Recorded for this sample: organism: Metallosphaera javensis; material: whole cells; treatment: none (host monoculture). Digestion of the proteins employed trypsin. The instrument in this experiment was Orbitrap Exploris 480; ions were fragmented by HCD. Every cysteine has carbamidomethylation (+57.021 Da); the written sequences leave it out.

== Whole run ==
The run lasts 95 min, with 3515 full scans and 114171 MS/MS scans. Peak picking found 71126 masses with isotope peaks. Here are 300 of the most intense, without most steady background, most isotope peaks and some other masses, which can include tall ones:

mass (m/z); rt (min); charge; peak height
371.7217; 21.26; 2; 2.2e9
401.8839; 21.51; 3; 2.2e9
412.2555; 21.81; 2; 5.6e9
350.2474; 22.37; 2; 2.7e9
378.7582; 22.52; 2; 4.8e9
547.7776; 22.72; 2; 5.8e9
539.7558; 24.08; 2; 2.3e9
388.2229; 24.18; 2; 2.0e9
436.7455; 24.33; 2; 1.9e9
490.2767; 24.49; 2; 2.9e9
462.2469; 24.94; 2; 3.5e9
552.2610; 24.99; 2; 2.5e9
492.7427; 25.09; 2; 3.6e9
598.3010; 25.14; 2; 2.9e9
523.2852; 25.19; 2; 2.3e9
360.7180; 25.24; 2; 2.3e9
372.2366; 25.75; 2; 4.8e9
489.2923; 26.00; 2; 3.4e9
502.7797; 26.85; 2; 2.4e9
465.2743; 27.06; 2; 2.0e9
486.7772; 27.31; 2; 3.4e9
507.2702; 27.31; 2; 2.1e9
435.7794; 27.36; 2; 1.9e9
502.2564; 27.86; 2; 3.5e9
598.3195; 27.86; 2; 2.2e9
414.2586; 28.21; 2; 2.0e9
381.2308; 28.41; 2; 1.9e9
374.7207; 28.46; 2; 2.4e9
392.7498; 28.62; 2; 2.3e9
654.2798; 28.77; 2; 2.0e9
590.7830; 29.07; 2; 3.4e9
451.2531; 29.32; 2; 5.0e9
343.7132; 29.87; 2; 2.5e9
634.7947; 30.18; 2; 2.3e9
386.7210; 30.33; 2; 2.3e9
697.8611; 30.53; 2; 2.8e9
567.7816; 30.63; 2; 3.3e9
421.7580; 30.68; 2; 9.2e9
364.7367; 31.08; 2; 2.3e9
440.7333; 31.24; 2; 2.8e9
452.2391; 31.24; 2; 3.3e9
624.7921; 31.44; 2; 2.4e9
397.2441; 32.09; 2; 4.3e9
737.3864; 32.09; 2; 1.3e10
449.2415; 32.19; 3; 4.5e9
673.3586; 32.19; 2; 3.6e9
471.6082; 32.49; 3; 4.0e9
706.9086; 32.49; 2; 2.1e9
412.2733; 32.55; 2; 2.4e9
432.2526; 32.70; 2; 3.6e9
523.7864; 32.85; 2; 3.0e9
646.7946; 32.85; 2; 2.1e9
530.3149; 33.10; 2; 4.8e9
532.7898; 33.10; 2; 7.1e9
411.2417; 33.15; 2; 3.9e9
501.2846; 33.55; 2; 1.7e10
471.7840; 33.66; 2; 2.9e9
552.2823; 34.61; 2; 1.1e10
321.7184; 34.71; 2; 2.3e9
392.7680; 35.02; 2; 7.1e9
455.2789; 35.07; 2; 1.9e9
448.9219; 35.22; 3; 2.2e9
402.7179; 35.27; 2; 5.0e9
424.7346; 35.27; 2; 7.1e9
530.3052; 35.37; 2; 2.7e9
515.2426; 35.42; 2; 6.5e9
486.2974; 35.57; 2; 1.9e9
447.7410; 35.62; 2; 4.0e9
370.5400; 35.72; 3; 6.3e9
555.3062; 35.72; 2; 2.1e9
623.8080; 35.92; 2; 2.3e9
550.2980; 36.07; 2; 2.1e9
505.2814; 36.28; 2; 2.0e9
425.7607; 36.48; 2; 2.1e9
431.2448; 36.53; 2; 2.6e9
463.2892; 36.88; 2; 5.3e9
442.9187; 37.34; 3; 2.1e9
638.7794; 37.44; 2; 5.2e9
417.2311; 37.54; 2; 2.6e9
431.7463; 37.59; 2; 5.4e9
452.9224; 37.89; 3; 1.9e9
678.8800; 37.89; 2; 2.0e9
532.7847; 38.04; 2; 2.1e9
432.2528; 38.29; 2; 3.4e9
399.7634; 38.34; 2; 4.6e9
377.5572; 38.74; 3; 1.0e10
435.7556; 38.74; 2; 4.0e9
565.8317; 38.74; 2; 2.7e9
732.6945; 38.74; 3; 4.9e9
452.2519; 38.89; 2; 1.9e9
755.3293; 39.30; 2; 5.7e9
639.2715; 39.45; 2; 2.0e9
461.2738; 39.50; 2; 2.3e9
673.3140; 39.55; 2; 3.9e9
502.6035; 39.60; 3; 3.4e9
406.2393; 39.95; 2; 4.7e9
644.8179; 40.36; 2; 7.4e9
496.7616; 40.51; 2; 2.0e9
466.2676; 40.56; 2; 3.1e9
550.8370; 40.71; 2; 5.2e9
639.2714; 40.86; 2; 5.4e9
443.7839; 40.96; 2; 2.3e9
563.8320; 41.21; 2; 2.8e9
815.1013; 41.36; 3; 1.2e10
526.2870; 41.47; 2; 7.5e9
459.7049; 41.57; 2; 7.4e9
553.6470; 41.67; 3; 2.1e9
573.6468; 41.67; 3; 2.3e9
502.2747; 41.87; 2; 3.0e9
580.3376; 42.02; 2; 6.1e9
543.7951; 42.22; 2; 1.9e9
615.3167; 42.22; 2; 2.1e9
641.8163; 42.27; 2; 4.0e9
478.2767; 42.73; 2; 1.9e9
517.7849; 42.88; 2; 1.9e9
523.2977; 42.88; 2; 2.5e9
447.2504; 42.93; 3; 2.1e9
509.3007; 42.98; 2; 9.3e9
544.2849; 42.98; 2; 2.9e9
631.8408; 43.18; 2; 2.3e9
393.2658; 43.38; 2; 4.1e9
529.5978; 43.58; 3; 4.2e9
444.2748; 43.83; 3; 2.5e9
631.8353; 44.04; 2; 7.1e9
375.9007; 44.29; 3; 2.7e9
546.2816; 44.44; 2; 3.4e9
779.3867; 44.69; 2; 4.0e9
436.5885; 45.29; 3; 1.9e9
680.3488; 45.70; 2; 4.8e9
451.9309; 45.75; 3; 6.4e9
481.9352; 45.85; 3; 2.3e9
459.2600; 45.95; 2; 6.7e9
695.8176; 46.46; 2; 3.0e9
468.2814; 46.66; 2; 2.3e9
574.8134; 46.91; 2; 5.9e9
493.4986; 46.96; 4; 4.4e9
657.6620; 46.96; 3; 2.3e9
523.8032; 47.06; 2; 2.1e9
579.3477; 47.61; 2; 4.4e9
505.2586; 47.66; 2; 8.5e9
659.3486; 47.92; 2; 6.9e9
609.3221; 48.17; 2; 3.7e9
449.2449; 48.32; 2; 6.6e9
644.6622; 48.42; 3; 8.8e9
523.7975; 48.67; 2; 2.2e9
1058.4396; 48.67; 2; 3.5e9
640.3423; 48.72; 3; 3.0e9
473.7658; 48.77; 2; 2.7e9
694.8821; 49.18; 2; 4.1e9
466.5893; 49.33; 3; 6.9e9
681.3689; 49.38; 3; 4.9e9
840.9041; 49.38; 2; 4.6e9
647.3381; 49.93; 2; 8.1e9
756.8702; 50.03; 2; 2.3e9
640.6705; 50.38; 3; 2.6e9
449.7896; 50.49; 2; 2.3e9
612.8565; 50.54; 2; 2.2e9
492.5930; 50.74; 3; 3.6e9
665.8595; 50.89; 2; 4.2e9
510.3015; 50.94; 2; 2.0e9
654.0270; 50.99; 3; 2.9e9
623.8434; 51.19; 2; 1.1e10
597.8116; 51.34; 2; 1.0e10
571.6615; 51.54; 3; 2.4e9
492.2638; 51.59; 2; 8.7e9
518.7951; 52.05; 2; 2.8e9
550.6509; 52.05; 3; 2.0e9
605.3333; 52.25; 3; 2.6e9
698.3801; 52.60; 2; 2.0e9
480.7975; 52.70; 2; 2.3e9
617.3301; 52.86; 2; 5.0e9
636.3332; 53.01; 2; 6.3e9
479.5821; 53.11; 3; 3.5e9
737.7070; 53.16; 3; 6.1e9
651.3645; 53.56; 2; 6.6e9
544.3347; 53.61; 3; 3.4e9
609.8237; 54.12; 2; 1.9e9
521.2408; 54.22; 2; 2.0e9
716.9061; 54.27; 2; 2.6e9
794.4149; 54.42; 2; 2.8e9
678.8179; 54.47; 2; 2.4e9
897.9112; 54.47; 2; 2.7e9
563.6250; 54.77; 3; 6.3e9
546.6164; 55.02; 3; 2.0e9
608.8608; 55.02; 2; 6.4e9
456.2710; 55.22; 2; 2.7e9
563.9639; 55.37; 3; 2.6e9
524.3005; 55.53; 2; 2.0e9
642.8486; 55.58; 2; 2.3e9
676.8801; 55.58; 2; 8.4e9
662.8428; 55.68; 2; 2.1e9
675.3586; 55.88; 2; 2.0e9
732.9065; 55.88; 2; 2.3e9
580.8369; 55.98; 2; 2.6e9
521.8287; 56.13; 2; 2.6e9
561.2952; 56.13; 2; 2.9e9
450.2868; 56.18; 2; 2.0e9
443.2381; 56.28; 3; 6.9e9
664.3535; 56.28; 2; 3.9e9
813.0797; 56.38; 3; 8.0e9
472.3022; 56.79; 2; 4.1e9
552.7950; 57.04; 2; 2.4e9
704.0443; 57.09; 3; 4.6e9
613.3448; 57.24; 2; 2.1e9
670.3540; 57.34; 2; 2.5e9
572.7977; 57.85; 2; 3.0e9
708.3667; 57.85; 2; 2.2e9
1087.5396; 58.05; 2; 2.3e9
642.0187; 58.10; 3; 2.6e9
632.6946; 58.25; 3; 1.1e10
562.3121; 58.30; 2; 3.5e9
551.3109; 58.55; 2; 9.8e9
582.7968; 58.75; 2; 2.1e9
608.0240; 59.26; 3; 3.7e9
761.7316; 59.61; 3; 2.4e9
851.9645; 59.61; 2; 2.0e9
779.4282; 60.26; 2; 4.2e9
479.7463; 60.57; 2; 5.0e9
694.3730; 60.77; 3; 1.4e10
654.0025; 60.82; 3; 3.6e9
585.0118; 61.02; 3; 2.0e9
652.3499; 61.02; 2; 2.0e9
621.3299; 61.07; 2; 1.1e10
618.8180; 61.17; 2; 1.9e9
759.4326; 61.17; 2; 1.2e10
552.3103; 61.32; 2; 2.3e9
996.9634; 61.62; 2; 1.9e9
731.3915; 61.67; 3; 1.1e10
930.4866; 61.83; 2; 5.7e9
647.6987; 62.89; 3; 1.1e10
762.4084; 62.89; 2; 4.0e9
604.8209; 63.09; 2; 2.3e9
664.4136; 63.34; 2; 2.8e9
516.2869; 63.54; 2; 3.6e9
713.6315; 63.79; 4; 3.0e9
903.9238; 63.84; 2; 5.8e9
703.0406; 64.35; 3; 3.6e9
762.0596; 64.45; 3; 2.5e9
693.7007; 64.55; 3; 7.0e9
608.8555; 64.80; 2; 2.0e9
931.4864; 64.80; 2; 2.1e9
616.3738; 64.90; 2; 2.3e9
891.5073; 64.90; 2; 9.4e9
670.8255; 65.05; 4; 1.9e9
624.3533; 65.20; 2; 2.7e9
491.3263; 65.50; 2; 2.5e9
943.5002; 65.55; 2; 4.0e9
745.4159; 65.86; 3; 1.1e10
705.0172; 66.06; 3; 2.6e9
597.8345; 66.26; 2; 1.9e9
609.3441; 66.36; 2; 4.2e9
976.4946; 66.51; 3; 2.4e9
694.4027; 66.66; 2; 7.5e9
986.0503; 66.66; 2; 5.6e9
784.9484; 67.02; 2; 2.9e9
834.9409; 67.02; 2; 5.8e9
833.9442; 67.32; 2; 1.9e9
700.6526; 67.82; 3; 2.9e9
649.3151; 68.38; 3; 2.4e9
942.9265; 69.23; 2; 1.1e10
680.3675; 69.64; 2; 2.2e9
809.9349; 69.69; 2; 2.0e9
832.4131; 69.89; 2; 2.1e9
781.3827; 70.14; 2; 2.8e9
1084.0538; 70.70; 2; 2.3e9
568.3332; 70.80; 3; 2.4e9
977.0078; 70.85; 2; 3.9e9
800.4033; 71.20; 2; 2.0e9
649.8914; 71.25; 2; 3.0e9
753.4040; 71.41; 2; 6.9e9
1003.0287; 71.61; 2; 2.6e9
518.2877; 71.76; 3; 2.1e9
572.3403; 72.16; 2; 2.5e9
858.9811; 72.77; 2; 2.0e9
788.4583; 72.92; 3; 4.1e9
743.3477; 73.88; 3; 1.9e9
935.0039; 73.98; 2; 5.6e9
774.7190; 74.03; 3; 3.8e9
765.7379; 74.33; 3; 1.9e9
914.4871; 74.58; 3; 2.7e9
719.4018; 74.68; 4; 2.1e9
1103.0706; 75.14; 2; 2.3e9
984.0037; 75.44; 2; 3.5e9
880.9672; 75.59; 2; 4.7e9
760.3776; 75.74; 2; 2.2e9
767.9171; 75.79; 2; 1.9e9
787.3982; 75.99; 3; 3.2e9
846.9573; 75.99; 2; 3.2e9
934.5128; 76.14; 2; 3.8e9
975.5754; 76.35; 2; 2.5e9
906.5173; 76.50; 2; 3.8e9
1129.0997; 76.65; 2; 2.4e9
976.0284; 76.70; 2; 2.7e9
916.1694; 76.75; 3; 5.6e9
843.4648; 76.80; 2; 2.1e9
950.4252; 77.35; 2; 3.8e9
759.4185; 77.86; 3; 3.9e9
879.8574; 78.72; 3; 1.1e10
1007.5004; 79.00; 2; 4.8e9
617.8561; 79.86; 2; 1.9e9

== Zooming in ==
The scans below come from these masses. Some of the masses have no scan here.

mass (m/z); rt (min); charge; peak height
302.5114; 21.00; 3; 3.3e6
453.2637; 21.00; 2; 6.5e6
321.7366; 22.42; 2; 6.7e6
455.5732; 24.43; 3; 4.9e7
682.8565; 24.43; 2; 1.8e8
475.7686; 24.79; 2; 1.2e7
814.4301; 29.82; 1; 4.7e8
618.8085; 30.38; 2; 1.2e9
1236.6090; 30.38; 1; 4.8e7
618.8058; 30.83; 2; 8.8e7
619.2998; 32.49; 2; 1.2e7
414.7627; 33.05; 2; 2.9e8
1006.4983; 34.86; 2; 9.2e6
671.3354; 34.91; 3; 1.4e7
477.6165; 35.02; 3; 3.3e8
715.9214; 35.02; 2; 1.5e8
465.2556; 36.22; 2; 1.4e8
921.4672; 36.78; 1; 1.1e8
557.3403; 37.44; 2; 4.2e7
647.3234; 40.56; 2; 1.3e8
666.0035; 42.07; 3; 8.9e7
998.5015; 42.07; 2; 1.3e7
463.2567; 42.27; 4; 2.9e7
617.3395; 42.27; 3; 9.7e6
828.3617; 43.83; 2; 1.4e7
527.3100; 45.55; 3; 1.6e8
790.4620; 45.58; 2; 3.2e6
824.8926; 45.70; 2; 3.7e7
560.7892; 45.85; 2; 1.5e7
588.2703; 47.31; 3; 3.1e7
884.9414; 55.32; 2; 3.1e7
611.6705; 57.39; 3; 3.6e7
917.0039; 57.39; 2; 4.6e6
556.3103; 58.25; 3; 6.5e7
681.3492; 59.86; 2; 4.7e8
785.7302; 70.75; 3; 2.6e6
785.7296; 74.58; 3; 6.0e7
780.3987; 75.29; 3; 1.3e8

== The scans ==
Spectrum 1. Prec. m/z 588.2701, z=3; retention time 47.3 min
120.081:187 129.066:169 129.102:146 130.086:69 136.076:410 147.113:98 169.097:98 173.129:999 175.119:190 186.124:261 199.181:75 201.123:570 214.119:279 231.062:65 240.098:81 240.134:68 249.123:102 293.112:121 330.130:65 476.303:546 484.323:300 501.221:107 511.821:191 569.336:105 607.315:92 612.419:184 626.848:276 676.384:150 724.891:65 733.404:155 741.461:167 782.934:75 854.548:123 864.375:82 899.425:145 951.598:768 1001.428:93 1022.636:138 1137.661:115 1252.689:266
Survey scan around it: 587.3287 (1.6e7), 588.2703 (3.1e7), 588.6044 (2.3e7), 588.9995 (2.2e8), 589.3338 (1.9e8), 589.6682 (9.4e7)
Best candidate: EQYEVIHYDFYEK (confidence 0.90)
Peak annotations:
  147.113 y1+ +K
  864.375 y6+
  1001.428 y7+ +H
  501.221 y7++
  899.425 b7+
  129.102 y1-H2O+
  130.086 y1-NH3+
  240.098 b2-H2O+
  120.081 Imm-F
  136.076 Imm-Y

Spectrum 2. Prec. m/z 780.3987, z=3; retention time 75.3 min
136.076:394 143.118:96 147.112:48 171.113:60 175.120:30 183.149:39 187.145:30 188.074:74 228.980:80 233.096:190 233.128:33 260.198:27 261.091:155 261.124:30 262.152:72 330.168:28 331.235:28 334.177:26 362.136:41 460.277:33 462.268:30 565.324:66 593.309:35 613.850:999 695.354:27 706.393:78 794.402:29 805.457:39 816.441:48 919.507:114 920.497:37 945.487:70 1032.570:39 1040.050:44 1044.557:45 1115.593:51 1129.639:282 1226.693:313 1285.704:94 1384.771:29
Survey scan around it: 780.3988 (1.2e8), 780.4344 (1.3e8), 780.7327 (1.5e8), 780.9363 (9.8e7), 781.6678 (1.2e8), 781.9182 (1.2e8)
Best candidate: no peptide assigned

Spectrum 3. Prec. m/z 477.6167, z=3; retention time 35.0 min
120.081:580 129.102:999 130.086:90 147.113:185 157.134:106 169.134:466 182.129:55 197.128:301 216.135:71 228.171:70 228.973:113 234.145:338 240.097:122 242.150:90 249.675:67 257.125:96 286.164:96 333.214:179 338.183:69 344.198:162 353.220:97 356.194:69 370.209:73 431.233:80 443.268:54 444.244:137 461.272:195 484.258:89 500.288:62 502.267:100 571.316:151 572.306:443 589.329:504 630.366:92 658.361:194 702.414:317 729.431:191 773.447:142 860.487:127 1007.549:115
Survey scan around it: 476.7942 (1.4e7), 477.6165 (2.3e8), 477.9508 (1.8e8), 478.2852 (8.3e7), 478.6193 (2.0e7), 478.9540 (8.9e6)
Best candidate: VKPVFSAIQQVSK (confidence 0.99)
Peak annotations:
  147.113 y1+ +K
  234.145 y2+ +S
  333.214 y3+ +V
  461.272 y4+ +Q
  589.329 y5+ +Q
  702.414 y6+ +I
  773.447 y7+ +A
  860.487 y8+ +S
  1007.549 y9+ +F
  228.171 b2+ +VK
  729.431 b7+
  129.102 y1-H2O+
  130.086 y1-NH3+
  216.135 y2-H2O+
  444.244 y4-NH3+
  571.316 y5-H2O+
  572.306 y5-NH3+
  286.164 y5-H2O++
  169.134 int. PV-CO
  197.128 int. PV
  242.150 int. IQ
  257.125 int. QQ
  344.198 int. PVF
  356.194 int. QQV
  370.209 int. IQQ
  431.233 int. PVFS
  502.267 int. PVFSA
  120.081 Imm-F

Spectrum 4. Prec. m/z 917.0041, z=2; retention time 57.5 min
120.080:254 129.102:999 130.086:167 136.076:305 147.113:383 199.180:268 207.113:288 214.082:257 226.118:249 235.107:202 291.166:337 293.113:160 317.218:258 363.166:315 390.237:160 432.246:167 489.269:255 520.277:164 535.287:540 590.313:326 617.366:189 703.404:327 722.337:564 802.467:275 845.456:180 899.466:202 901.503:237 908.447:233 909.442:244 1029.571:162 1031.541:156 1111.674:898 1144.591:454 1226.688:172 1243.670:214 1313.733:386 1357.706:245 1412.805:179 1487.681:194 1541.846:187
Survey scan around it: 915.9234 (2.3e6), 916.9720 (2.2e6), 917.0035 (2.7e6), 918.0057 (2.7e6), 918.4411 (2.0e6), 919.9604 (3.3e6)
Best candidate: KYEVSDPVIVLTGN[Deamidated]GLK (confidence 0.98)
Peak annotations:
  147.113 y1+ +K
  317.218 y3+ +GL
  432.246 y4+ +N[Deamidated]
  489.269 y5+ +G
  590.313 y6+ +T
  703.404 y7+ +L
  802.467 y8+ +V
  1111.674 y11+ +PVI
  1226.688 y12+ +D
  1313.733 y13+ +S
  1412.805 y14+ +V
  1541.846 y15+ +E
  520.277 b4+
  722.337 b6+ +SD
  1031.541 b9+ +PVI
  129.102 y1-H2O+
  130.086 y1-NH3+
  293.113 int. YE
  136.076 Imm-Y

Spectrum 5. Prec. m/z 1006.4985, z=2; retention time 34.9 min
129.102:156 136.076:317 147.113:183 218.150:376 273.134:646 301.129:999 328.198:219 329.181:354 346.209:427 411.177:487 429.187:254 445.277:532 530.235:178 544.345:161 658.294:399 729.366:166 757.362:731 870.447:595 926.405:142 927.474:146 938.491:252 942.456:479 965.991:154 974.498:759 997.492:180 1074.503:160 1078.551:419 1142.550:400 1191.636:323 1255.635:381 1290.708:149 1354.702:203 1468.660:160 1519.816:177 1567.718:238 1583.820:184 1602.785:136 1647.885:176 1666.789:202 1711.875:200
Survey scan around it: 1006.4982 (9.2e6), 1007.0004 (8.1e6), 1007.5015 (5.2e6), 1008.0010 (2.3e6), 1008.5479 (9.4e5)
Best candidate: HYQTQVLGM[Dioxidation]GASYVVQAK (confidence 0.85)
Peak annotations:
  147.113 y1+ +K
  218.150 y2+ +A
  346.209 y3+ +Q
  445.277 y4+ +V
  544.345 y5+ +V
  1142.550 y11+
  1255.635 y12+ +L
  1354.702 y13+ +V
  1583.820 y15+ +TQ
  1711.875 y16+ +Q
  301.129 b2+ +HY
  429.187 b3+ +Q
  530.235 b4+ +T
  658.294 b5+ +Q
  757.362 b6+ +V
  870.447 b7+ +L
  927.474 b8+ +G
  1468.660 b13+
  1567.718 b14+ +V
  1666.789 b15+ +V
  129.102 y1-H2O+
  328.198 y3-H2O+
  329.181 y3-NH3+
  411.177 b3-H2O+
  273.134 a2+
  729.366 a6+
  997.492 precursor-H2O++
  136.076 Imm-Y

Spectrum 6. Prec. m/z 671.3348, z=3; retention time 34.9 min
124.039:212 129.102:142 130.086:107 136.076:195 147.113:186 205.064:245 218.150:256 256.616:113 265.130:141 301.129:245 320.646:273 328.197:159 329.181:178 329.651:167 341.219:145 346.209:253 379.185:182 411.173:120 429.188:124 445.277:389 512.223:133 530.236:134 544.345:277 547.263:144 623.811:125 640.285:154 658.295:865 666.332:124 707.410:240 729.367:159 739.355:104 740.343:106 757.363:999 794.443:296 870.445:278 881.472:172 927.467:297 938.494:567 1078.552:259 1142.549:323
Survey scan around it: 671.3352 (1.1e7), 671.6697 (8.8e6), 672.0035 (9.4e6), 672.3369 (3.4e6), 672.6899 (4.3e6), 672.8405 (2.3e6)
The same neutral mass as scan 5, in a different charge state and at about the same time. Recurring here: that scan's b7+, b8+, y1+, y2+, y3+, y4+, y5+ and y11+.
Best candidate: HYQTQVLGM[Dioxidation]GASYVVQAK (confidence 0.85)
Peak annotations:
  147.113 y1+ +K
  218.150 y2+ +A
  346.209 y3+ +Q
  445.277 y4+ +V
  544.345 y5+ +V
  707.410 y6+ +Y
  794.443 y7+ +S
  1142.549 y11+
  301.129 b2+ +HY
  429.188 b3+ +Q
  530.236 b4+ +T
  658.295 b5+ +Q
  329.651 b5++
  757.363 b6+ +V
  379.185 b6++
  870.445 b7+ +L
  927.467 b8+ +G
  129.102 y1-H2O+
  130.086 y1-NH3+
  328.197 y3-H2O+
  329.181 y3-NH3+
  411.173 b3-H2O+
  512.223 b4-H2O+
  256.616 b4-H2O++
  640.285 b5-H2O+
  320.646 b5-H2O++
  739.355 b6-H2O+
  740.343 b6-NH3+
  729.367 a6+
  341.219 int. QVL
  136.076 Imm-Y

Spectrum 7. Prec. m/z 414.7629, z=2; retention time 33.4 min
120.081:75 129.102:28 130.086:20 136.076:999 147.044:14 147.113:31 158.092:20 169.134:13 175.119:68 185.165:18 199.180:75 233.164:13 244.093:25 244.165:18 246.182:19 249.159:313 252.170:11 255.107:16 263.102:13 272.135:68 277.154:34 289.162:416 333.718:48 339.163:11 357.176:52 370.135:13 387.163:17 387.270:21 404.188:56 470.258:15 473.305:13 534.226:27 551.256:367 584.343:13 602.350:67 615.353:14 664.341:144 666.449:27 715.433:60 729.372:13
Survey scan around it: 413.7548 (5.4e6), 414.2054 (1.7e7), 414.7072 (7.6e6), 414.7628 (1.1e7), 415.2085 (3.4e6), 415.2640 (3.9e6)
Best candidate: IIENLVK (confidence 0.90)
Peak annotations:
  147.113 y1+ +K
  246.182 y2+ +V
  473.305 y4+ +NL
  602.350 y5+ +E
  715.433 y6+ +I
  470.258 b4+
  129.102 y1-H2O+
  130.086 y1-NH3+
  584.343 y5-H2O+
  199.180 a2+

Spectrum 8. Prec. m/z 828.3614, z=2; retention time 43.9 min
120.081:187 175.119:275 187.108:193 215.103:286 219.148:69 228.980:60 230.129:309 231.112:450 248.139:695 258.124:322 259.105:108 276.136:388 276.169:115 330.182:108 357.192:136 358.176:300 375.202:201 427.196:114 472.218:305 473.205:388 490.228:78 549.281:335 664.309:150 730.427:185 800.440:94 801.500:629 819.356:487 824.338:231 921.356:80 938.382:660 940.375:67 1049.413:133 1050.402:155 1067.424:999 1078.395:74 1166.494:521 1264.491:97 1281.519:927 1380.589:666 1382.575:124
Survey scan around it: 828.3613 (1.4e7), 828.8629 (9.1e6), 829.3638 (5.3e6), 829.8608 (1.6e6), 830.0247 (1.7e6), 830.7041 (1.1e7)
Best candidate: QFVDVENCDCLTR (confidence 0.99)
Peak annotations:
  175.119 y1+ +R
  276.169 y2+ +T
  549.281 y4+ +CL
  664.309 y5+ +D
  824.338 y6+ +C
  938.382 y7+ +N
  1067.424 y8+ +E
  1166.494 y9+ +V
  1281.519 y10+ +D
  1380.589 y11+ +V
  276.136 b2+ +QF
  375.202 b3+ +V
  490.228 b4+ +D
  921.356 y7-NH3+
  1049.413 y8-H2O+
  1050.402 y8-NH3+
  1264.491 y10-NH3+
  258.124 b2-H2O+
  259.105 b2-NH3+
  357.192 b3-H2O+
  358.176 b3-NH3+
  472.218 b4-H2O+
  473.205 b4-NH3+
  248.139 a2+
  819.356 precursor-H2O++
  187.108 int. VD-CO
  215.103 int. VD
  120.081 Imm-F

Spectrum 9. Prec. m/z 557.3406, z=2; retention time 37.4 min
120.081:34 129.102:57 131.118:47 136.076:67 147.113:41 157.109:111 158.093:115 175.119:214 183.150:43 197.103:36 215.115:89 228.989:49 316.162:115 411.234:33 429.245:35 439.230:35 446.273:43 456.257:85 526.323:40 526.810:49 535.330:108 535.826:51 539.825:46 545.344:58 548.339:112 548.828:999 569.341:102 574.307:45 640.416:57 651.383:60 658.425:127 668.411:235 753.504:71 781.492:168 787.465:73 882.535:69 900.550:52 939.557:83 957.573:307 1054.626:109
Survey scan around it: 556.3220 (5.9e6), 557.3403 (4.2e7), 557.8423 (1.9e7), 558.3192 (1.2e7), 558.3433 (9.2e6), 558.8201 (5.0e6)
Best candidate: RVAEVLK[Methyl]ER (confidence 0.60); else RVAEVLKE[Methyl]R (confidence 0.20); else RVAELVK[Methyl]ER (confidence 0.05)
Peak annotations for the first candidate:
  175.119 y1+ +R
  446.273 y3+ +K[Methyl]E
  658.425 y5+ +VL
  787.465 y6+ +E
  957.573 y8+ +VA
  456.257 b4+
  668.411 b6+ +VL
  939.557 b8+ +K[Methyl]E
  157.109 y1-H2O+
  158.093 y1-NH3+
  429.245 y3-NH3+
  640.416 y5-H2O+
  439.230 b4-NH3+
  651.383 b6-NH3+
  548.339 precursor-H2O++
  548.828 precursor-NH3++

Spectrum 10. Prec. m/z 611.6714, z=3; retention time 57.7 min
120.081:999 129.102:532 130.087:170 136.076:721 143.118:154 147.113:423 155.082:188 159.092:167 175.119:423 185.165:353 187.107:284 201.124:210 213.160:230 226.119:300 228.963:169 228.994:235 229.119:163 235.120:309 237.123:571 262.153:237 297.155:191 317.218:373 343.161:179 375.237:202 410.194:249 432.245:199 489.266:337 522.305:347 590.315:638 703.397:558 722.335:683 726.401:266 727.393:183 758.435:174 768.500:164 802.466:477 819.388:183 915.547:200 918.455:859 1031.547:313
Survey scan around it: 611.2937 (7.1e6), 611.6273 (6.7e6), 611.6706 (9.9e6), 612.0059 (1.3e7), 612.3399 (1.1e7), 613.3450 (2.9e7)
Same neutral mass as scan 4, in a different charge state and at about the same time. The peaks in common include that scan's b9+, y1+, y3+, y4+, y5+, y6+, y7+ and y8+.
Best candidate: KYEVSDPVIVLTGN[Deamidated]GLK (confidence 0.99)
Peak annotations:
  147.113 y1+ +K
  317.218 y3+ +GL
  432.245 y4+ +N[Deamidated]
  489.266 y5+ +G
  590.315 y6+ +T
  703.397 y7+ +L
  802.466 y8+ +V
  915.547 y9+ +I
  722.335 b6+
  819.388 b7+ +P
  410.194 b7++
  918.455 b8+ +V
  1031.547 b9+ +I
  129.102 y1-H2O+
  130.087 y1-NH3+
  185.165 int. VI-CO
  187.107 int. VS
  201.124 int. EV-CO
  213.160 int. VI
  229.119 int. EV
  343.161 int. GN[Deamidated]GL
  136.076 Imm-Y

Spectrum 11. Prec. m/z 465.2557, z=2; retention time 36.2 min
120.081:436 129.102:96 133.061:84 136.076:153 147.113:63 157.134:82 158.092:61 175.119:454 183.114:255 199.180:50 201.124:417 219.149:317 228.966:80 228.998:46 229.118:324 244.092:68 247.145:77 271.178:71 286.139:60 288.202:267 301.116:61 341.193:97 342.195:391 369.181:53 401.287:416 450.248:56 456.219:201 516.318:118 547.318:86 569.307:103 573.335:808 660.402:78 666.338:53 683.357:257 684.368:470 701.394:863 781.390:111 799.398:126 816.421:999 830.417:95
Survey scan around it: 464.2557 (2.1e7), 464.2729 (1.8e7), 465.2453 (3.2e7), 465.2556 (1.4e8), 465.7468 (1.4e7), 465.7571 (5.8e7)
Best candidate: LDQGDLLR (confidence 0.99)
Peak annotations:
  175.119 y1+ +R
  288.202 y2+ +L
  401.287 y3+ +L
  516.318 y4+ +D
  573.335 y5+ +G
  701.394 y6+ +Q
  816.421 y7+ +D
  229.118 b2+ +LD
  158.092 y1-NH3+
  271.178 y2-NH3+
  684.368 y6-NH3+
  342.195 y6-H2O++
  799.398 y7-NH3+
  201.124 a2+
  244.092 int. DQ
  286.139 int. GDL
  301.116 int. DQG

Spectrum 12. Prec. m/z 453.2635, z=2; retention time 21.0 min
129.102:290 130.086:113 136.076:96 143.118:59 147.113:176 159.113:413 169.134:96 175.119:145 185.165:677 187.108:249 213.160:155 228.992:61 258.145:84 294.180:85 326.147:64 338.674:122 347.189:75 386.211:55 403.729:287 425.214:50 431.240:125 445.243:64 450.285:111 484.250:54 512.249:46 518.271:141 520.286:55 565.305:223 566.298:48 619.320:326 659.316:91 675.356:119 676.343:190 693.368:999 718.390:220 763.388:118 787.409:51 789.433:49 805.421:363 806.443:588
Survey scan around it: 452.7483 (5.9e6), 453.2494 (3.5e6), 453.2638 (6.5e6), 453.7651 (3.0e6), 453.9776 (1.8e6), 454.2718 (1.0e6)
Best candidate: VLQDRFK (confidence 0.99)
Peak annotations:
  147.113 y1+ +K
  294.180 y2+ +F
  450.285 y3+ +R
  565.305 y4+ +D
  693.368 y5+ +Q
  347.189 y5++
  806.443 y6+ +L
  403.729 y6++
  213.160 b2+ +VL
  129.102 y1-H2O+
  130.086 y1-NH3+
  675.356 y5-H2O+
  676.343 y5-NH3+
  338.674 y5-NH3++
  789.433 y6-NH3+
  185.165 a2+

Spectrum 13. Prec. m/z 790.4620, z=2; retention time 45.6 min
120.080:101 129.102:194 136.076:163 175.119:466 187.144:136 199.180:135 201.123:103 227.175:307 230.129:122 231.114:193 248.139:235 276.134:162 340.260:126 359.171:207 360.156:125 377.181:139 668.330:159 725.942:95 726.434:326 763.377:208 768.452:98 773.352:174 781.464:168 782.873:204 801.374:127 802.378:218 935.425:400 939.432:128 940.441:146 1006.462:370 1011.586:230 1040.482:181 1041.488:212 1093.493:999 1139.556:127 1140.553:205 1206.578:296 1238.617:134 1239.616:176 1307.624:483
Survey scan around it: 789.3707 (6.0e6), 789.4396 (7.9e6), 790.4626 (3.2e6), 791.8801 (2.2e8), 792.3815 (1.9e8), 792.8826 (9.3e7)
Best candidate: EVALRPEITPSIVR (confidence 0.60)
Peak annotations:
  175.119 y1+ +R
  1011.586 y9+
  725.942 y13++
  768.452 y7-NH3+
  201.123 a2+
  781.464 precursor-H2O++

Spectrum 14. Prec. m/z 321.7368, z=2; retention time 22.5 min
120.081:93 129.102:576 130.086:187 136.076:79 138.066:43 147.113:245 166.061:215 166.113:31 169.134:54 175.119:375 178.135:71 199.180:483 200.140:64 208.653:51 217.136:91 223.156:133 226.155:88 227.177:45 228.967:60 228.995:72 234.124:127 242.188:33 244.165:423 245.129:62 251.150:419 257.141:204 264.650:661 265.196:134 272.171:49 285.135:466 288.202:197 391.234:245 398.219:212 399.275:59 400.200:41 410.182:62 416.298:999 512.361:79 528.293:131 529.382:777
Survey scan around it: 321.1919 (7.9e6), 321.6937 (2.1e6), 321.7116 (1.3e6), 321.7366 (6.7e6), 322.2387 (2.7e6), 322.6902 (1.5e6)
Best candidate: no reliable match

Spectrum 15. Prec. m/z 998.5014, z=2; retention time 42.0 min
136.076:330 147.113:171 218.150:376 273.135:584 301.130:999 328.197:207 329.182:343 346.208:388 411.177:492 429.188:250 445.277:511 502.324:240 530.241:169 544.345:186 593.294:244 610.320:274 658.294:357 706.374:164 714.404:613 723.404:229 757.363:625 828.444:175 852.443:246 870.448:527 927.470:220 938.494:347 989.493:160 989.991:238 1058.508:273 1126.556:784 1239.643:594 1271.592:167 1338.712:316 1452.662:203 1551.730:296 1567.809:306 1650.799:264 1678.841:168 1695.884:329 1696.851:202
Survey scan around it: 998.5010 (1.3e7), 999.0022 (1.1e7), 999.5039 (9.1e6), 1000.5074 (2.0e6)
Against scan 5, this peptide measures about 15.99 Da lighter. The peaks in common include scan 5's b6+, b7+, b8+, y1+, y2+, y3+, y4+ and y5+. Shifted by that mass: that scan's b13+ to 1452.662, b14+ to 1551.730, b15+ to 1650.799, y11+ to 1126.556, y12+ to 1239.643.
Best candidate: HYQTQVLGM[Oxidation]GASYVVQAK (confidence 0.99)
Peak annotations:
  147.113 y1+ +K
  218.150 y2+ +A
  346.208 y3+ +Q
  445.277 y4+ +V
  544.345 y5+ +V
  1126.556 y11+
  1239.643 y12+ +L
  1338.712 y13+ +V
  1567.809 y15+ +TQ
  1695.884 y16+ +Q
  301.130 b2+ +HY
  429.188 b3+ +Q
  530.241 b4+ +T
  658.294 b5+ +Q
  757.363 b6+ +V
  870.448 b7+ +L
  927.470 b8+ +G
  1452.662 b13+
  1551.730 b14+ +V
  1650.799 b15+ +V
  328.197 y3-H2O+
  329.182 y3-NH3+
  1678.841 y16-NH3+
  411.177 b3-H2O+
  852.443 b7-H2O+
  1271.592 b12-H2O+
  273.135 a2+
  989.493 precursor-H2O++
  989.991 precursor-NH3++
  136.076 Imm-Y

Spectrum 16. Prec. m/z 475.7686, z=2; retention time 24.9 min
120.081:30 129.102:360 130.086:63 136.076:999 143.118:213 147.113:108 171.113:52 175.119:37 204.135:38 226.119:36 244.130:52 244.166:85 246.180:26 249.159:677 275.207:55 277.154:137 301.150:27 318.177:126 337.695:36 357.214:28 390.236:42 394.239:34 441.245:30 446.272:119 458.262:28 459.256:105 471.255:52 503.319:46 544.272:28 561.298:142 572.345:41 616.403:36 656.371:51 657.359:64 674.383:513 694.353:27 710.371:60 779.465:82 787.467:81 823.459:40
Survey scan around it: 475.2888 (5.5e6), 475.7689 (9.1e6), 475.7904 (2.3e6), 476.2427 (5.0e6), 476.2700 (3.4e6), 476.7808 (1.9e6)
Best candidate: KDLGDKFK (confidence 0.55)
Peak annotations:
  147.113 y1+ +K
  244.130 b2+ +KD
  357.214 b3+ +L
  657.359 b6+ +GDK
  129.102 y1-H2O+
  130.086 y1-NH3+
  277.154 y2-NH3+
  226.119 b2-H2O+
  120.081 Imm-F

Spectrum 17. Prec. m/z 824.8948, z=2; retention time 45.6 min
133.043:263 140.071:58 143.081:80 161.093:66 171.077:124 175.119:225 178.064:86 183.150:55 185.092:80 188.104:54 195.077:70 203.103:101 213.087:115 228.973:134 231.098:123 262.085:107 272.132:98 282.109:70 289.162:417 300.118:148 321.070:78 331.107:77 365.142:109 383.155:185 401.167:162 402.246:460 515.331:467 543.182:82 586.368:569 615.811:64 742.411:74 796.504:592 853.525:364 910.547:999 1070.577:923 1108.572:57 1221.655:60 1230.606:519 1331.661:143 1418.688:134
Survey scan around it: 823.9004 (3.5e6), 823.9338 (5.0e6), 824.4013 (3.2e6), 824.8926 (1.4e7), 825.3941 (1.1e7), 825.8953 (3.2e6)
Best candidate: ETSTCCGGPIALINR (confidence 0.99)
Peak annotations:
  175.119 y1+ +R
  289.162 y2+ +N
  402.246 y3+ +I
  515.331 y4+ +L
  586.368 y5+ +A
  796.504 y7+ +PI
  853.525 y8+ +G
  910.547 y9+ +G
  1070.577 y10+ +C
  1230.606 y11+ +C
  615.811 y11++
  1331.661 y12+ +T
  1418.688 y13+ +S
  231.098 b2+ +ET
  272.132 y2-NH3+
  213.087 b2-H2O+
  300.118 b3-H2O+
  401.167 b4-H2O+
  203.103 a2+
  262.085 int. TC
  321.070 int. CC
  133.043 Imm-C(cam)

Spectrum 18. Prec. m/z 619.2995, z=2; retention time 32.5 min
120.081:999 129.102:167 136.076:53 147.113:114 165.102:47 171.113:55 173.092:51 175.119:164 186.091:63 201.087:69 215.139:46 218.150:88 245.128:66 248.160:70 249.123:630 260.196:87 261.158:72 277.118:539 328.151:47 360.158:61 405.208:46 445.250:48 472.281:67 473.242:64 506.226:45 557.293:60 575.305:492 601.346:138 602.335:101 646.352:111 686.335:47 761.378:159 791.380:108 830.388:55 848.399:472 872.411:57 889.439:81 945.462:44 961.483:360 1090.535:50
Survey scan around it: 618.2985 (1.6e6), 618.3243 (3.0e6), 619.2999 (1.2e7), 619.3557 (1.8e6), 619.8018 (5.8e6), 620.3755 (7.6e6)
Best candidate: FEIGSQ[Deamidated]PTETK (confidence 0.95)
Peak annotations:
  147.113 y1+ +K
  248.160 y2+ +T
  575.305 y5+ +PTE
  791.380 y7+ +SQ[Deamidated]
  848.399 y8+ +G
  961.483 y9+ +I
  1090.535 y10+ +E
  277.118 b2+ +FE
  129.102 y1-H2O+
  557.293 y5-H2O+
  686.335 y6-H2O+
  830.388 y8-H2O+
  249.123 a2+
  171.113 int. IG
  328.151 int. Q[Deamidated]PT
  120.081 Imm-F

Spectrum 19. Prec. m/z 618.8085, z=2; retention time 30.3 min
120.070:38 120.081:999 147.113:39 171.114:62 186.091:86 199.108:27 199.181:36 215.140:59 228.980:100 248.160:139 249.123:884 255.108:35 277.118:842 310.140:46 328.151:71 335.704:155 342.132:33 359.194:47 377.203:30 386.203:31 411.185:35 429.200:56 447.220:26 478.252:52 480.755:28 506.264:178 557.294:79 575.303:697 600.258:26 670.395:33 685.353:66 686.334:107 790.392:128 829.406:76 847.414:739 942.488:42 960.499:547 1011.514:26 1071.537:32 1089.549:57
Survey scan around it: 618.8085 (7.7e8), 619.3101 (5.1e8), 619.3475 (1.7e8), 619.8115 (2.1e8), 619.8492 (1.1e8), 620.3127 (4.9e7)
Relative to scan 18, this peptide measures about 0.98 Da lighter. The peaks in common include that scan's b2+, y1+, y2+ and y5+. Moved by the same mass: scan 18's y7+ to 790.392, y8+ to 847.414, y9+ to 960.499, y10+ to 1089.549.
Best candidate: FEIGSQPTETK (confidence 0.99)
Peak annotations:
  147.113 y1+ +K
  248.160 y2+ +T
  377.203 y3+ +E
  478.252 y4+ +T
  575.303 y5+ +P
  790.392 y7+ +SQ
  847.414 y8+ +G
  960.499 y9+ +I
  480.755 y9++
  1089.549 y10+ +E
  277.118 b2+ +FE
  447.220 b4+ +IG
  359.194 y3-H2O+
  557.294 y5-H2O+
  685.353 y6-H2O+
  686.334 y6-NH3+
  829.406 y8-H2O+
  942.488 y9-H2O+
  1071.537 y10-H2O+
  249.123 a2+
  171.114 int. IG
  199.108 int. PT
  310.140 int. PTE-H2O
  328.151 int. PTE
  386.203 int. IGSQ
  429.200 int. PTET
  120.081 Imm-F

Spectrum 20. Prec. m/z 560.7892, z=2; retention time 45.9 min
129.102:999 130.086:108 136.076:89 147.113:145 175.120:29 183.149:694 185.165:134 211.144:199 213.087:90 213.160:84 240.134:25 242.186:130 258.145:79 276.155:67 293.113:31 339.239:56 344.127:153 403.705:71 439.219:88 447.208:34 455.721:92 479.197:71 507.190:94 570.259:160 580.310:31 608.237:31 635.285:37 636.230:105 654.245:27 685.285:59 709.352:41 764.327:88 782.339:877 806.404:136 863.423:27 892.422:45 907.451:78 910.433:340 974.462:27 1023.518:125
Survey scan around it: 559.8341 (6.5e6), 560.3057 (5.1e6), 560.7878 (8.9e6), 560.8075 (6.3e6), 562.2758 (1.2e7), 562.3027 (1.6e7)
Best candidate: PLKPDMYEK (confidence 0.99)
Peak annotations:
  147.113 y1+ +K
  276.155 y2+ +E
  439.219 y3+ +Y
  570.259 y4+ +M
  685.285 y5+ +D
  782.339 y6+ +P
  910.433 y7+ +K
  455.721 y7++
  1023.518 y8+ +L
  211.144 b2+ +PL
  339.239 b3+ +K
  974.462 b8+
  129.102 y1-H2O+
  130.086 y1-NH3+
  258.145 y2-H2O+
  764.327 y6-H2O+
  892.422 y7-H2O+
  447.208 y7-NH3++
  183.149 a2+
  213.087 int. PD
  242.186 int. LK
  293.113 int. YE
  344.127 int. PDM
  507.190 int. PDMY
  636.230 int. PDMYE
  136.076 Imm-Y

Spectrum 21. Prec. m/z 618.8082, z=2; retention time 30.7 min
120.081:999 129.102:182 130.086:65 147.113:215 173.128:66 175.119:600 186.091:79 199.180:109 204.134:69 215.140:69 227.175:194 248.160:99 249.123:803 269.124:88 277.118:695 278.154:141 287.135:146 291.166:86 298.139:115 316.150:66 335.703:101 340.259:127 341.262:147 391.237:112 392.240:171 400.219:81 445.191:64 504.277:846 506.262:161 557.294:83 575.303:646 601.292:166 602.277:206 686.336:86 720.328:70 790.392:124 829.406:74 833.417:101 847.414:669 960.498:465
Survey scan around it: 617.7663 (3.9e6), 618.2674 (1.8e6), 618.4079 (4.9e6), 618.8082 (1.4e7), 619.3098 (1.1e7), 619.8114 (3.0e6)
Same precursor as scan 19 and at about the same time. Shared peaks include that scan's b2+, y1+, y2+, y5+, y7+, y8+ and y9+.
Best candidate: FEIGSQPTETK (confidence 0.99)
Peak annotations:
  147.113 y1+ +K
  248.160 y2+ +T
  575.303 y5+ +PTE
  790.392 y7+ +SQ
  847.414 y8+ +G
  960.498 y9+ +I
  277.118 b2+ +FE
  129.102 y1-H2O+
  130.086 y1-NH3+
  557.294 y5-H2O+
  686.336 y6-NH3+
  829.406 y8-H2O+
  249.123 a2+
  120.081 Imm-F

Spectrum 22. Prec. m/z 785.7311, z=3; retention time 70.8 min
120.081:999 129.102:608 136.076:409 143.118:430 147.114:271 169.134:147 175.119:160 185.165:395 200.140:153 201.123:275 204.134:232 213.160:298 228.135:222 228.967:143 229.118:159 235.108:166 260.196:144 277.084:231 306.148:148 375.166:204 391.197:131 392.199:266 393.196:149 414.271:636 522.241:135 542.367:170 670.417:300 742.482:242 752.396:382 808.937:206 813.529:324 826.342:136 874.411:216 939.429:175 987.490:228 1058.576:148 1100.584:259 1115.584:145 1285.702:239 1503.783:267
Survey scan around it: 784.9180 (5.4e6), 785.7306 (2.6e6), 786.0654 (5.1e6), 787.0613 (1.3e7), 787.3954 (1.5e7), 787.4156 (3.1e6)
Best candidate: M[Oxidation]ETLDIDHVGVAVENLEE[Methyl]AIK (confidence 0.15); else M[Oxidation]ETLDIDHVGVAVE[Methyl]NLEEAIK (confidence 0.10); else M[Oxidation]ETLDIDHVGVAVENLE[Methyl]EAIK (confidence 0.10)
Localization is not certain.
Peak annotations for the first candidate:
  147.114 y1+ +K
  260.196 y2+ +I
  1058.576 y9+
  1285.702 y12+ +GVA
  277.084 b2+ +M[Oxidation]E
  129.102 y1-H2O+

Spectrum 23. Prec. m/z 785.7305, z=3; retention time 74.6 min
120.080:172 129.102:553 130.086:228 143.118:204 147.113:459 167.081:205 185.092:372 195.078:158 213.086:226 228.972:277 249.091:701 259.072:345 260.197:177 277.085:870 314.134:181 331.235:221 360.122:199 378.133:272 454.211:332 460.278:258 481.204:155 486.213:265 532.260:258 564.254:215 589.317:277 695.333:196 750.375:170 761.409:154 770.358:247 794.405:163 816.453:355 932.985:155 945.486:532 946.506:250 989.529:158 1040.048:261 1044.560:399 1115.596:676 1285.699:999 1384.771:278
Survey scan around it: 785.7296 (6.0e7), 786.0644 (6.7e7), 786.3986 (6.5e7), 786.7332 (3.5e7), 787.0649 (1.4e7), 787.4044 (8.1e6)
Best candidate: none found

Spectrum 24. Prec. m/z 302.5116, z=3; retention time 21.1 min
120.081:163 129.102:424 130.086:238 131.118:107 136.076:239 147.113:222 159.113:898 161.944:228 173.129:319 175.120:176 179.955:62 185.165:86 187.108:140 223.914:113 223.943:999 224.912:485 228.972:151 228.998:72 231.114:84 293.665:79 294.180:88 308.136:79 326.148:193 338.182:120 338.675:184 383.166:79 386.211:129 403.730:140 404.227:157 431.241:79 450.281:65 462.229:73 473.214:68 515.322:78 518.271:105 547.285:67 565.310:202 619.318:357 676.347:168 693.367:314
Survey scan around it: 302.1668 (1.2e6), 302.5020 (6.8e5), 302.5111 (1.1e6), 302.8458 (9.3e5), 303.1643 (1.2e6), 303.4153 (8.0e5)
The same neutral mass as scan 12, in a different charge state and at about the same time. Recurring here: that scan's y1+, y2+, y3+, y4+, y5+ and y6++.
Best candidate: VLQDRFK (confidence 0.99)
Peak annotations:
  147.113 y1+ +K
  294.180 y2+ +F
  450.281 y3+ +R
  565.310 y4+ +D
  693.367 y5+ +Q
  403.730 y6++ +L
  129.102 y1-H2O+
  130.086 y1-NH3+
  676.347 y5-NH3+
  338.182 y5-H2O++
  338.675 y5-NH3++
  185.165 a2+
  120.081 Imm-F

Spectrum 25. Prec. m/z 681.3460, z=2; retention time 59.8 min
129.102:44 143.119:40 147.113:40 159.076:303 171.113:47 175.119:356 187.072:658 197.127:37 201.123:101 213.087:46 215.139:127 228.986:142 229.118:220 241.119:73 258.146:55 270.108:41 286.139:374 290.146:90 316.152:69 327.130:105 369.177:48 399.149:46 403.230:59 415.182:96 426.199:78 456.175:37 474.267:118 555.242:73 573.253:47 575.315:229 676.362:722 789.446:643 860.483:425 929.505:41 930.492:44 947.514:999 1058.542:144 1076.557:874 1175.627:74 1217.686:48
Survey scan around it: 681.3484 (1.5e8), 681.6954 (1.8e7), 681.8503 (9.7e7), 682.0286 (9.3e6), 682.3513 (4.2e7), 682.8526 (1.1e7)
Best candidate: DAVESAITTAIDR (confidence 0.99)
Peak annotations:
  175.119 y1+ +R
  290.146 y2+ +D
  403.230 y3+ +I
  474.267 y4+ +A
  575.315 y5+ +T
  676.362 y6+ +T
  789.446 y7+ +I
  860.483 y8+ +A
  947.514 y9+ +S
  1076.557 y10+ +E
  1175.627 y11+ +V
  187.072 b2+ +DA
  286.139 b3+ +V
  415.182 b4+ +E
  573.253 b6+ +SA
  929.505 y9-H2O+
  930.492 y9-NH3+
  1058.542 y10-H2O+
  555.242 b6-H2O+
  159.076 a2+
  258.146 a3+
  143.119 int. AV-CO
  171.113 int. AV
  197.127 int. IT-H2O
  201.123 int. VE-CO
  215.139 int. IT
  229.118 int. VE
  316.152 int. VES

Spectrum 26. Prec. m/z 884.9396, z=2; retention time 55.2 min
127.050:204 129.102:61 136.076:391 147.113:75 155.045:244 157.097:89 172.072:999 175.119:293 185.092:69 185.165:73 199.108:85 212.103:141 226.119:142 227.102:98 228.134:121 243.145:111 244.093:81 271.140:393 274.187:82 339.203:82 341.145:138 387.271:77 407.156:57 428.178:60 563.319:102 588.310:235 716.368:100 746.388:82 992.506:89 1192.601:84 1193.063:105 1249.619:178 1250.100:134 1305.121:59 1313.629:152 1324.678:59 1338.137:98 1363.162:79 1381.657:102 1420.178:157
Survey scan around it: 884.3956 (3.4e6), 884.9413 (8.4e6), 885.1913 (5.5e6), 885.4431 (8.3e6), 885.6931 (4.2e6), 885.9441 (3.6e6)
Best candidate: YAPNMSLSDINPGYVK (confidence 0.65)
Peak annotations:
  147.113 y1+ +K
  563.319 y5+
  992.506 y9+
  1192.601 y11+ +SL
  129.102 y1-H2O+
  588.310 y11-NH3++
  136.076 Imm-Y

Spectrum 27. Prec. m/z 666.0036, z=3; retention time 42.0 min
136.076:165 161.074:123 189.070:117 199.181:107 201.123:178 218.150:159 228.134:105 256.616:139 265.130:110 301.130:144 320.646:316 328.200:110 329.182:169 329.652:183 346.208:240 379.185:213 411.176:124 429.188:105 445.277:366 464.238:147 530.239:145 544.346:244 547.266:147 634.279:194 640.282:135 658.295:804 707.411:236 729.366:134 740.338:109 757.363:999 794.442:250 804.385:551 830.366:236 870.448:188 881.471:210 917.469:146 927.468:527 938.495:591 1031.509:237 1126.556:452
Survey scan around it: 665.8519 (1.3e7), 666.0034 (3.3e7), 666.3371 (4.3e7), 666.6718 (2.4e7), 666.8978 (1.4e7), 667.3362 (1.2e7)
The same neutral mass as scan 15, at another charge and at about the same time. Recurring here: scan 15's b6+, b7+, b8+, y2+, y3+, y4+, y5+ and y11+.
Best candidate: HYQTQVLGM[Oxidation]GASYVVQAK (confidence 0.99)
Peak annotations:
  218.150 y2+ +AK
  346.208 y3+ +Q
  445.277 y4+ +V
  544.346 y5+ +V
  707.411 y6+ +Y
  794.442 y7+ +S
  1126.556 y11+
  301.130 b2+ +HY
  429.188 b3+ +Q
  530.239 b4+ +T
  658.295 b5+ +Q
  329.652 b5++
  757.363 b6+ +V
  379.185 b6++
  870.448 b7+ +L
  927.468 b8+ +G
  464.238 b8++
  201.123 y2-NH3+
  328.200 y3-H2O+
  329.182 y3-NH3+
  411.176 b3-H2O+
  256.616 b4-H2O++
  640.282 b5-H2O+
  320.646 b5-H2O++
  740.338 b6-NH3+
  729.366 a6+
  228.134 int. QV
  136.076 Imm-Y
Looks chimeric with: VTVNIGLGESGER [z=2] - y6+ 634.279, y8+ 804.385, y9+ 917.469, y10+ 1031.509

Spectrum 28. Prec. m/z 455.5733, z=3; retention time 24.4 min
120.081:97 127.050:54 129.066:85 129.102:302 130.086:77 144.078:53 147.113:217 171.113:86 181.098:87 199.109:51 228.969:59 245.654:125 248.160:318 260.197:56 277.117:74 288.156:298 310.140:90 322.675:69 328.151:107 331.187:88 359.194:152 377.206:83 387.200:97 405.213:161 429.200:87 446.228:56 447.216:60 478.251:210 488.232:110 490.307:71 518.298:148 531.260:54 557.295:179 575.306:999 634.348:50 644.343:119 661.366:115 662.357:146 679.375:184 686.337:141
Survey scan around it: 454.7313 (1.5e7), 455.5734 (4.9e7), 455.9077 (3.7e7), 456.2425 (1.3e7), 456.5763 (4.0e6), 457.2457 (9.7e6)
Relative to scan 19, this peptide measures about 128.10 Da heavier. Shared peaks include scan 19's y1+, y2+, y3+, y4+ and y5+. Shifted by that mass: that scan's b2+ to 405.213 (b3+ here).
Best candidate: KFEIGSQPTETK (confidence 0.99)
Peak annotations:
  147.113 y1+ +K
  248.160 y2+ +T
  377.206 y3+ +E
  478.251 y4+ +T
  575.306 y5+ +P
  288.156 y5++
  405.213 b3+ +KFE
  518.298 b4+ +I
  662.357 b6+ +GS
  129.102 y1-H2O+
  130.086 y1-NH3+
  359.194 y3-H2O+
  557.295 y5-H2O+
  686.337 y6-NH3+
  387.200 b3-H2O+
  644.343 b6-H2O+
  322.675 b6-H2O++
  490.307 a4+
  171.113 int. IG
  181.098 int. PT-H2O
  199.109 int. PT
  277.117 int. FE
  310.140 int. PTE-H2O
  328.151 int. PTE
  429.200 int. PTET
  120.081 Imm-F

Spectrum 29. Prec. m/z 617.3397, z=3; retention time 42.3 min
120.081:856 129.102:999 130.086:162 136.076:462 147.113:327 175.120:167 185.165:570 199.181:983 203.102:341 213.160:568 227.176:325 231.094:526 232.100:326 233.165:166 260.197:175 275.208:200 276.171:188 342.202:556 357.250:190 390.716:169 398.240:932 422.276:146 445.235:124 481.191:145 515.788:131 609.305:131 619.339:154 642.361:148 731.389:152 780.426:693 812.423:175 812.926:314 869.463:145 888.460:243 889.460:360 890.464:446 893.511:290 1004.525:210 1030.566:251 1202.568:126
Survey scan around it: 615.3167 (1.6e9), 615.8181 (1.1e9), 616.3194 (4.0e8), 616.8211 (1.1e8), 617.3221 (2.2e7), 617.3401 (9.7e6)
Best candidate: ILYTTDIHGSDVIFKK (confidence 0.90)
Peak annotations:
  147.113 y1+ +K
  275.208 y2+ +K
  422.276 y3+ +F
  893.511 y8+
  1030.566 y9+ +H
  515.788 y9++
  812.423 y14++
  227.176 b2+ +IL
  129.102 y1-H2O+
  130.086 y1-NH3+
  199.181 a2+
  481.191 int. YTTD
  120.081 Imm-F
  136.076 Imm-Y
  812.926 y14++ 13C

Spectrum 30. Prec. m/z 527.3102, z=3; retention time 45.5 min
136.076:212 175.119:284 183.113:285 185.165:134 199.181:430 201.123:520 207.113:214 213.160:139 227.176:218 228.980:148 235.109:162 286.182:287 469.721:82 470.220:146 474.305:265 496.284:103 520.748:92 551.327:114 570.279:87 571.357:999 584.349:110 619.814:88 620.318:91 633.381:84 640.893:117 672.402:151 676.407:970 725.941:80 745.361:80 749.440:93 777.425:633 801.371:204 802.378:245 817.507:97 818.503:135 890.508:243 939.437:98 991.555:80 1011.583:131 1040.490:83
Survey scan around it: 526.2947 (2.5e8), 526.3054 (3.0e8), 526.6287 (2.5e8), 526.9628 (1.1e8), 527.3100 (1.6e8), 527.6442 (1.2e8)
Best candidate: EVALRPEITPSIVR (confidence 0.99)
Peak annotations:
  175.119 y1+ +R
  474.305 y4+ +SIV
  571.357 y5+ +P
  286.182 y5++
  672.402 y6+ +T
  1011.583 y9+ +PEI
  584.349 y10++ +R
  640.893 y11++ +L
  676.407 y12++ +A
  725.941 y13++ +V
  551.327 b5-H2O+
  777.425 b7-H2O+
  890.508 b8-H2O+
  991.555 b9-H2O+
  496.284 b9-H2O++
  201.123 a2+
  185.165 int. IV-CO
  213.160 int. IV

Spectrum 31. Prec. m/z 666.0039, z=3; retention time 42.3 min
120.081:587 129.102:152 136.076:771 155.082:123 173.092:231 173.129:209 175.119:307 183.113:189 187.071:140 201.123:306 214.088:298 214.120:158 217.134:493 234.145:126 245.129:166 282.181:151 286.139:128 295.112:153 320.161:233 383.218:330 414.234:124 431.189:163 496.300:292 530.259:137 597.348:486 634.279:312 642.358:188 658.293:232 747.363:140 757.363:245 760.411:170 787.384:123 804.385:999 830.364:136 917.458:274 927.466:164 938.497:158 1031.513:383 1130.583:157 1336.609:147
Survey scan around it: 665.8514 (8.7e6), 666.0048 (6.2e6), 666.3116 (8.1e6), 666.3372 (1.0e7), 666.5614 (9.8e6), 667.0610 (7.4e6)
Same precursor as scan 27 and at about the same time. Shared peaks include scan 27's b5+, b6+ and b8+.
Best candidate: HYQTQVLGM[Oxidation]GASYVVQAK (confidence 0.60)
Peak annotations:
  658.293 b5+
  757.363 b6+ +V
  927.466 b8+ +LG
  129.102 y1-H2O+
  201.123 y2-NH3+
  136.076 Imm-Y
Looks chimeric with: VTVNIGLGESGER [z=2] - y1+ 175.119, b4+ 414.234, y6+ 634.279, y7+ 747.363, y8+ 804.385, y10+ 1031.513, y11+ 1130.583

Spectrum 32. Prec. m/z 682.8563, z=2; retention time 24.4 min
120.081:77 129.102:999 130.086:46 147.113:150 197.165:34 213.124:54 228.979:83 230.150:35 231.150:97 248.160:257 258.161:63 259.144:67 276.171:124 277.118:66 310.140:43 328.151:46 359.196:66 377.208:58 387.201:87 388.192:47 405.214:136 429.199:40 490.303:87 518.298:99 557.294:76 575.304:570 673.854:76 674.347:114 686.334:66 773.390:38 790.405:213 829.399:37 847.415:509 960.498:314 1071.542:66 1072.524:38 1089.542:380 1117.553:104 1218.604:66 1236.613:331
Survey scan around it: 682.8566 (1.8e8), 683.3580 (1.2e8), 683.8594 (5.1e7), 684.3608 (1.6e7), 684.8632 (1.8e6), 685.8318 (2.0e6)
The same neutral mass as scan 28, in a different charge state and at about the same time. Recurring here: scan 28's b3+, b4+, y1+, y2+, y3+ and y5+.
Best candidate: KFEIGSQPTETK (confidence 0.99)
Peak annotations:
  147.113 y1+ +K
  248.160 y2+ +T
  377.208 y3+ +E
  575.304 y5+ +PT
  847.415 y8+ +GSQ
  960.498 y9+ +I
  1089.542 y10+ +E
  1236.613 y11+ +F
  276.171 b2+ +KF
  405.214 b3+ +E
  518.298 b4+ +I
  790.405 b7+ +GSQ
  1117.553 b10+ +PTE
  1218.604 b11+ +T
  129.102 y1-H2O+
  130.086 y1-NH3+
  230.150 y2-H2O+
  359.196 y3-H2O+
  557.294 y5-H2O+
  686.334 y6-NH3+
  829.399 y8-H2O+
  1071.542 y10-H2O+
  1072.524 y10-NH3+
  258.161 b2-H2O+
  259.144 b2-NH3+
  387.201 b3-H2O+
  773.390 b7-NH3+
  490.303 a4+
  673.854 precursor-H2O++
  674.347 precursor-NH3++
  277.118 int. FE
  310.140 int. PTE-H2O
  328.151 int. PTE
  429.199 int. PTET
  120.081 Imm-F

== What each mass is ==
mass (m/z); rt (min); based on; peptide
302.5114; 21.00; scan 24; VLQDRFK
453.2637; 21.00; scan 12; VLQDRFK
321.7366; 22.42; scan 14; unlabelled
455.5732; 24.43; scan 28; KFEIGSQPTETK
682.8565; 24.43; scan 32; KFEIGSQPTETK
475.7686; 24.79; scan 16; KDLGDKFK (uncertain)
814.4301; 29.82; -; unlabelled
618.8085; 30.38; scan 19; FEIGSQPTETK
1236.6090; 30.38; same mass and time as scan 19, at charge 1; FEIGSQPTETK
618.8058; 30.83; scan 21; FEIGSQPTETK
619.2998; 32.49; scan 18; FEIGSQ[Deamidated]PTETK
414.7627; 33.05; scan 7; IIENLVK
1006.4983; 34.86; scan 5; HYQTQVLGM[Dioxidation]GASYVVQAK
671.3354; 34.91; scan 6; HYQTQVLGM[Dioxidation]GASYVVQAK
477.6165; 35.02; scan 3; VKPVFSAIQQVSK
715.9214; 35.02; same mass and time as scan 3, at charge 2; VKPVFSAIQQVSK
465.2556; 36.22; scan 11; LDQGDLLR
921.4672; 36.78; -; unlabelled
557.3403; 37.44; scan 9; RVAEVLK[Methyl]ER (uncertain)
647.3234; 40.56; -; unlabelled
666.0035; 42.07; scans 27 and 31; HYQTQVLGM[Oxidation]GASYVVQAK
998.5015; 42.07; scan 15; HYQTQVLGM[Oxidation]GASYVVQAK
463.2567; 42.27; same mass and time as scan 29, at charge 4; ILYTTDIHGSDVIFKK
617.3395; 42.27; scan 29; ILYTTDIHGSDVIFKK
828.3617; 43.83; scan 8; QFVDVENCDCLTR
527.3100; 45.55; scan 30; EVALRPEITPSIVR
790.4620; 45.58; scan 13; EVALRPEITPSIVR (uncertain)
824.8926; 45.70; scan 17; ETSTCCGGPIALINR
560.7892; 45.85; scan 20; PLKPDMYEK
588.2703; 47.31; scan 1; EQYEVIHYDFYEK
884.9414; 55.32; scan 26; YAPNMSLSDINPGYVK (uncertain)
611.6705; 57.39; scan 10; KYEVSDPVIVLTGN[Deamidated]GLK
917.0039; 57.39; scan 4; KYEVSDPVIVLTGN[Deamidated]GLK
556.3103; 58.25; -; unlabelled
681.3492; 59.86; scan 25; DAVESAITTAIDR
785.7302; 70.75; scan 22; M[Oxidation]ETLDIDHVGVAVENLEE[Methyl]AIK (only a guess)
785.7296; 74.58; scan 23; unlabelled
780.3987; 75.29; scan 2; unlabelled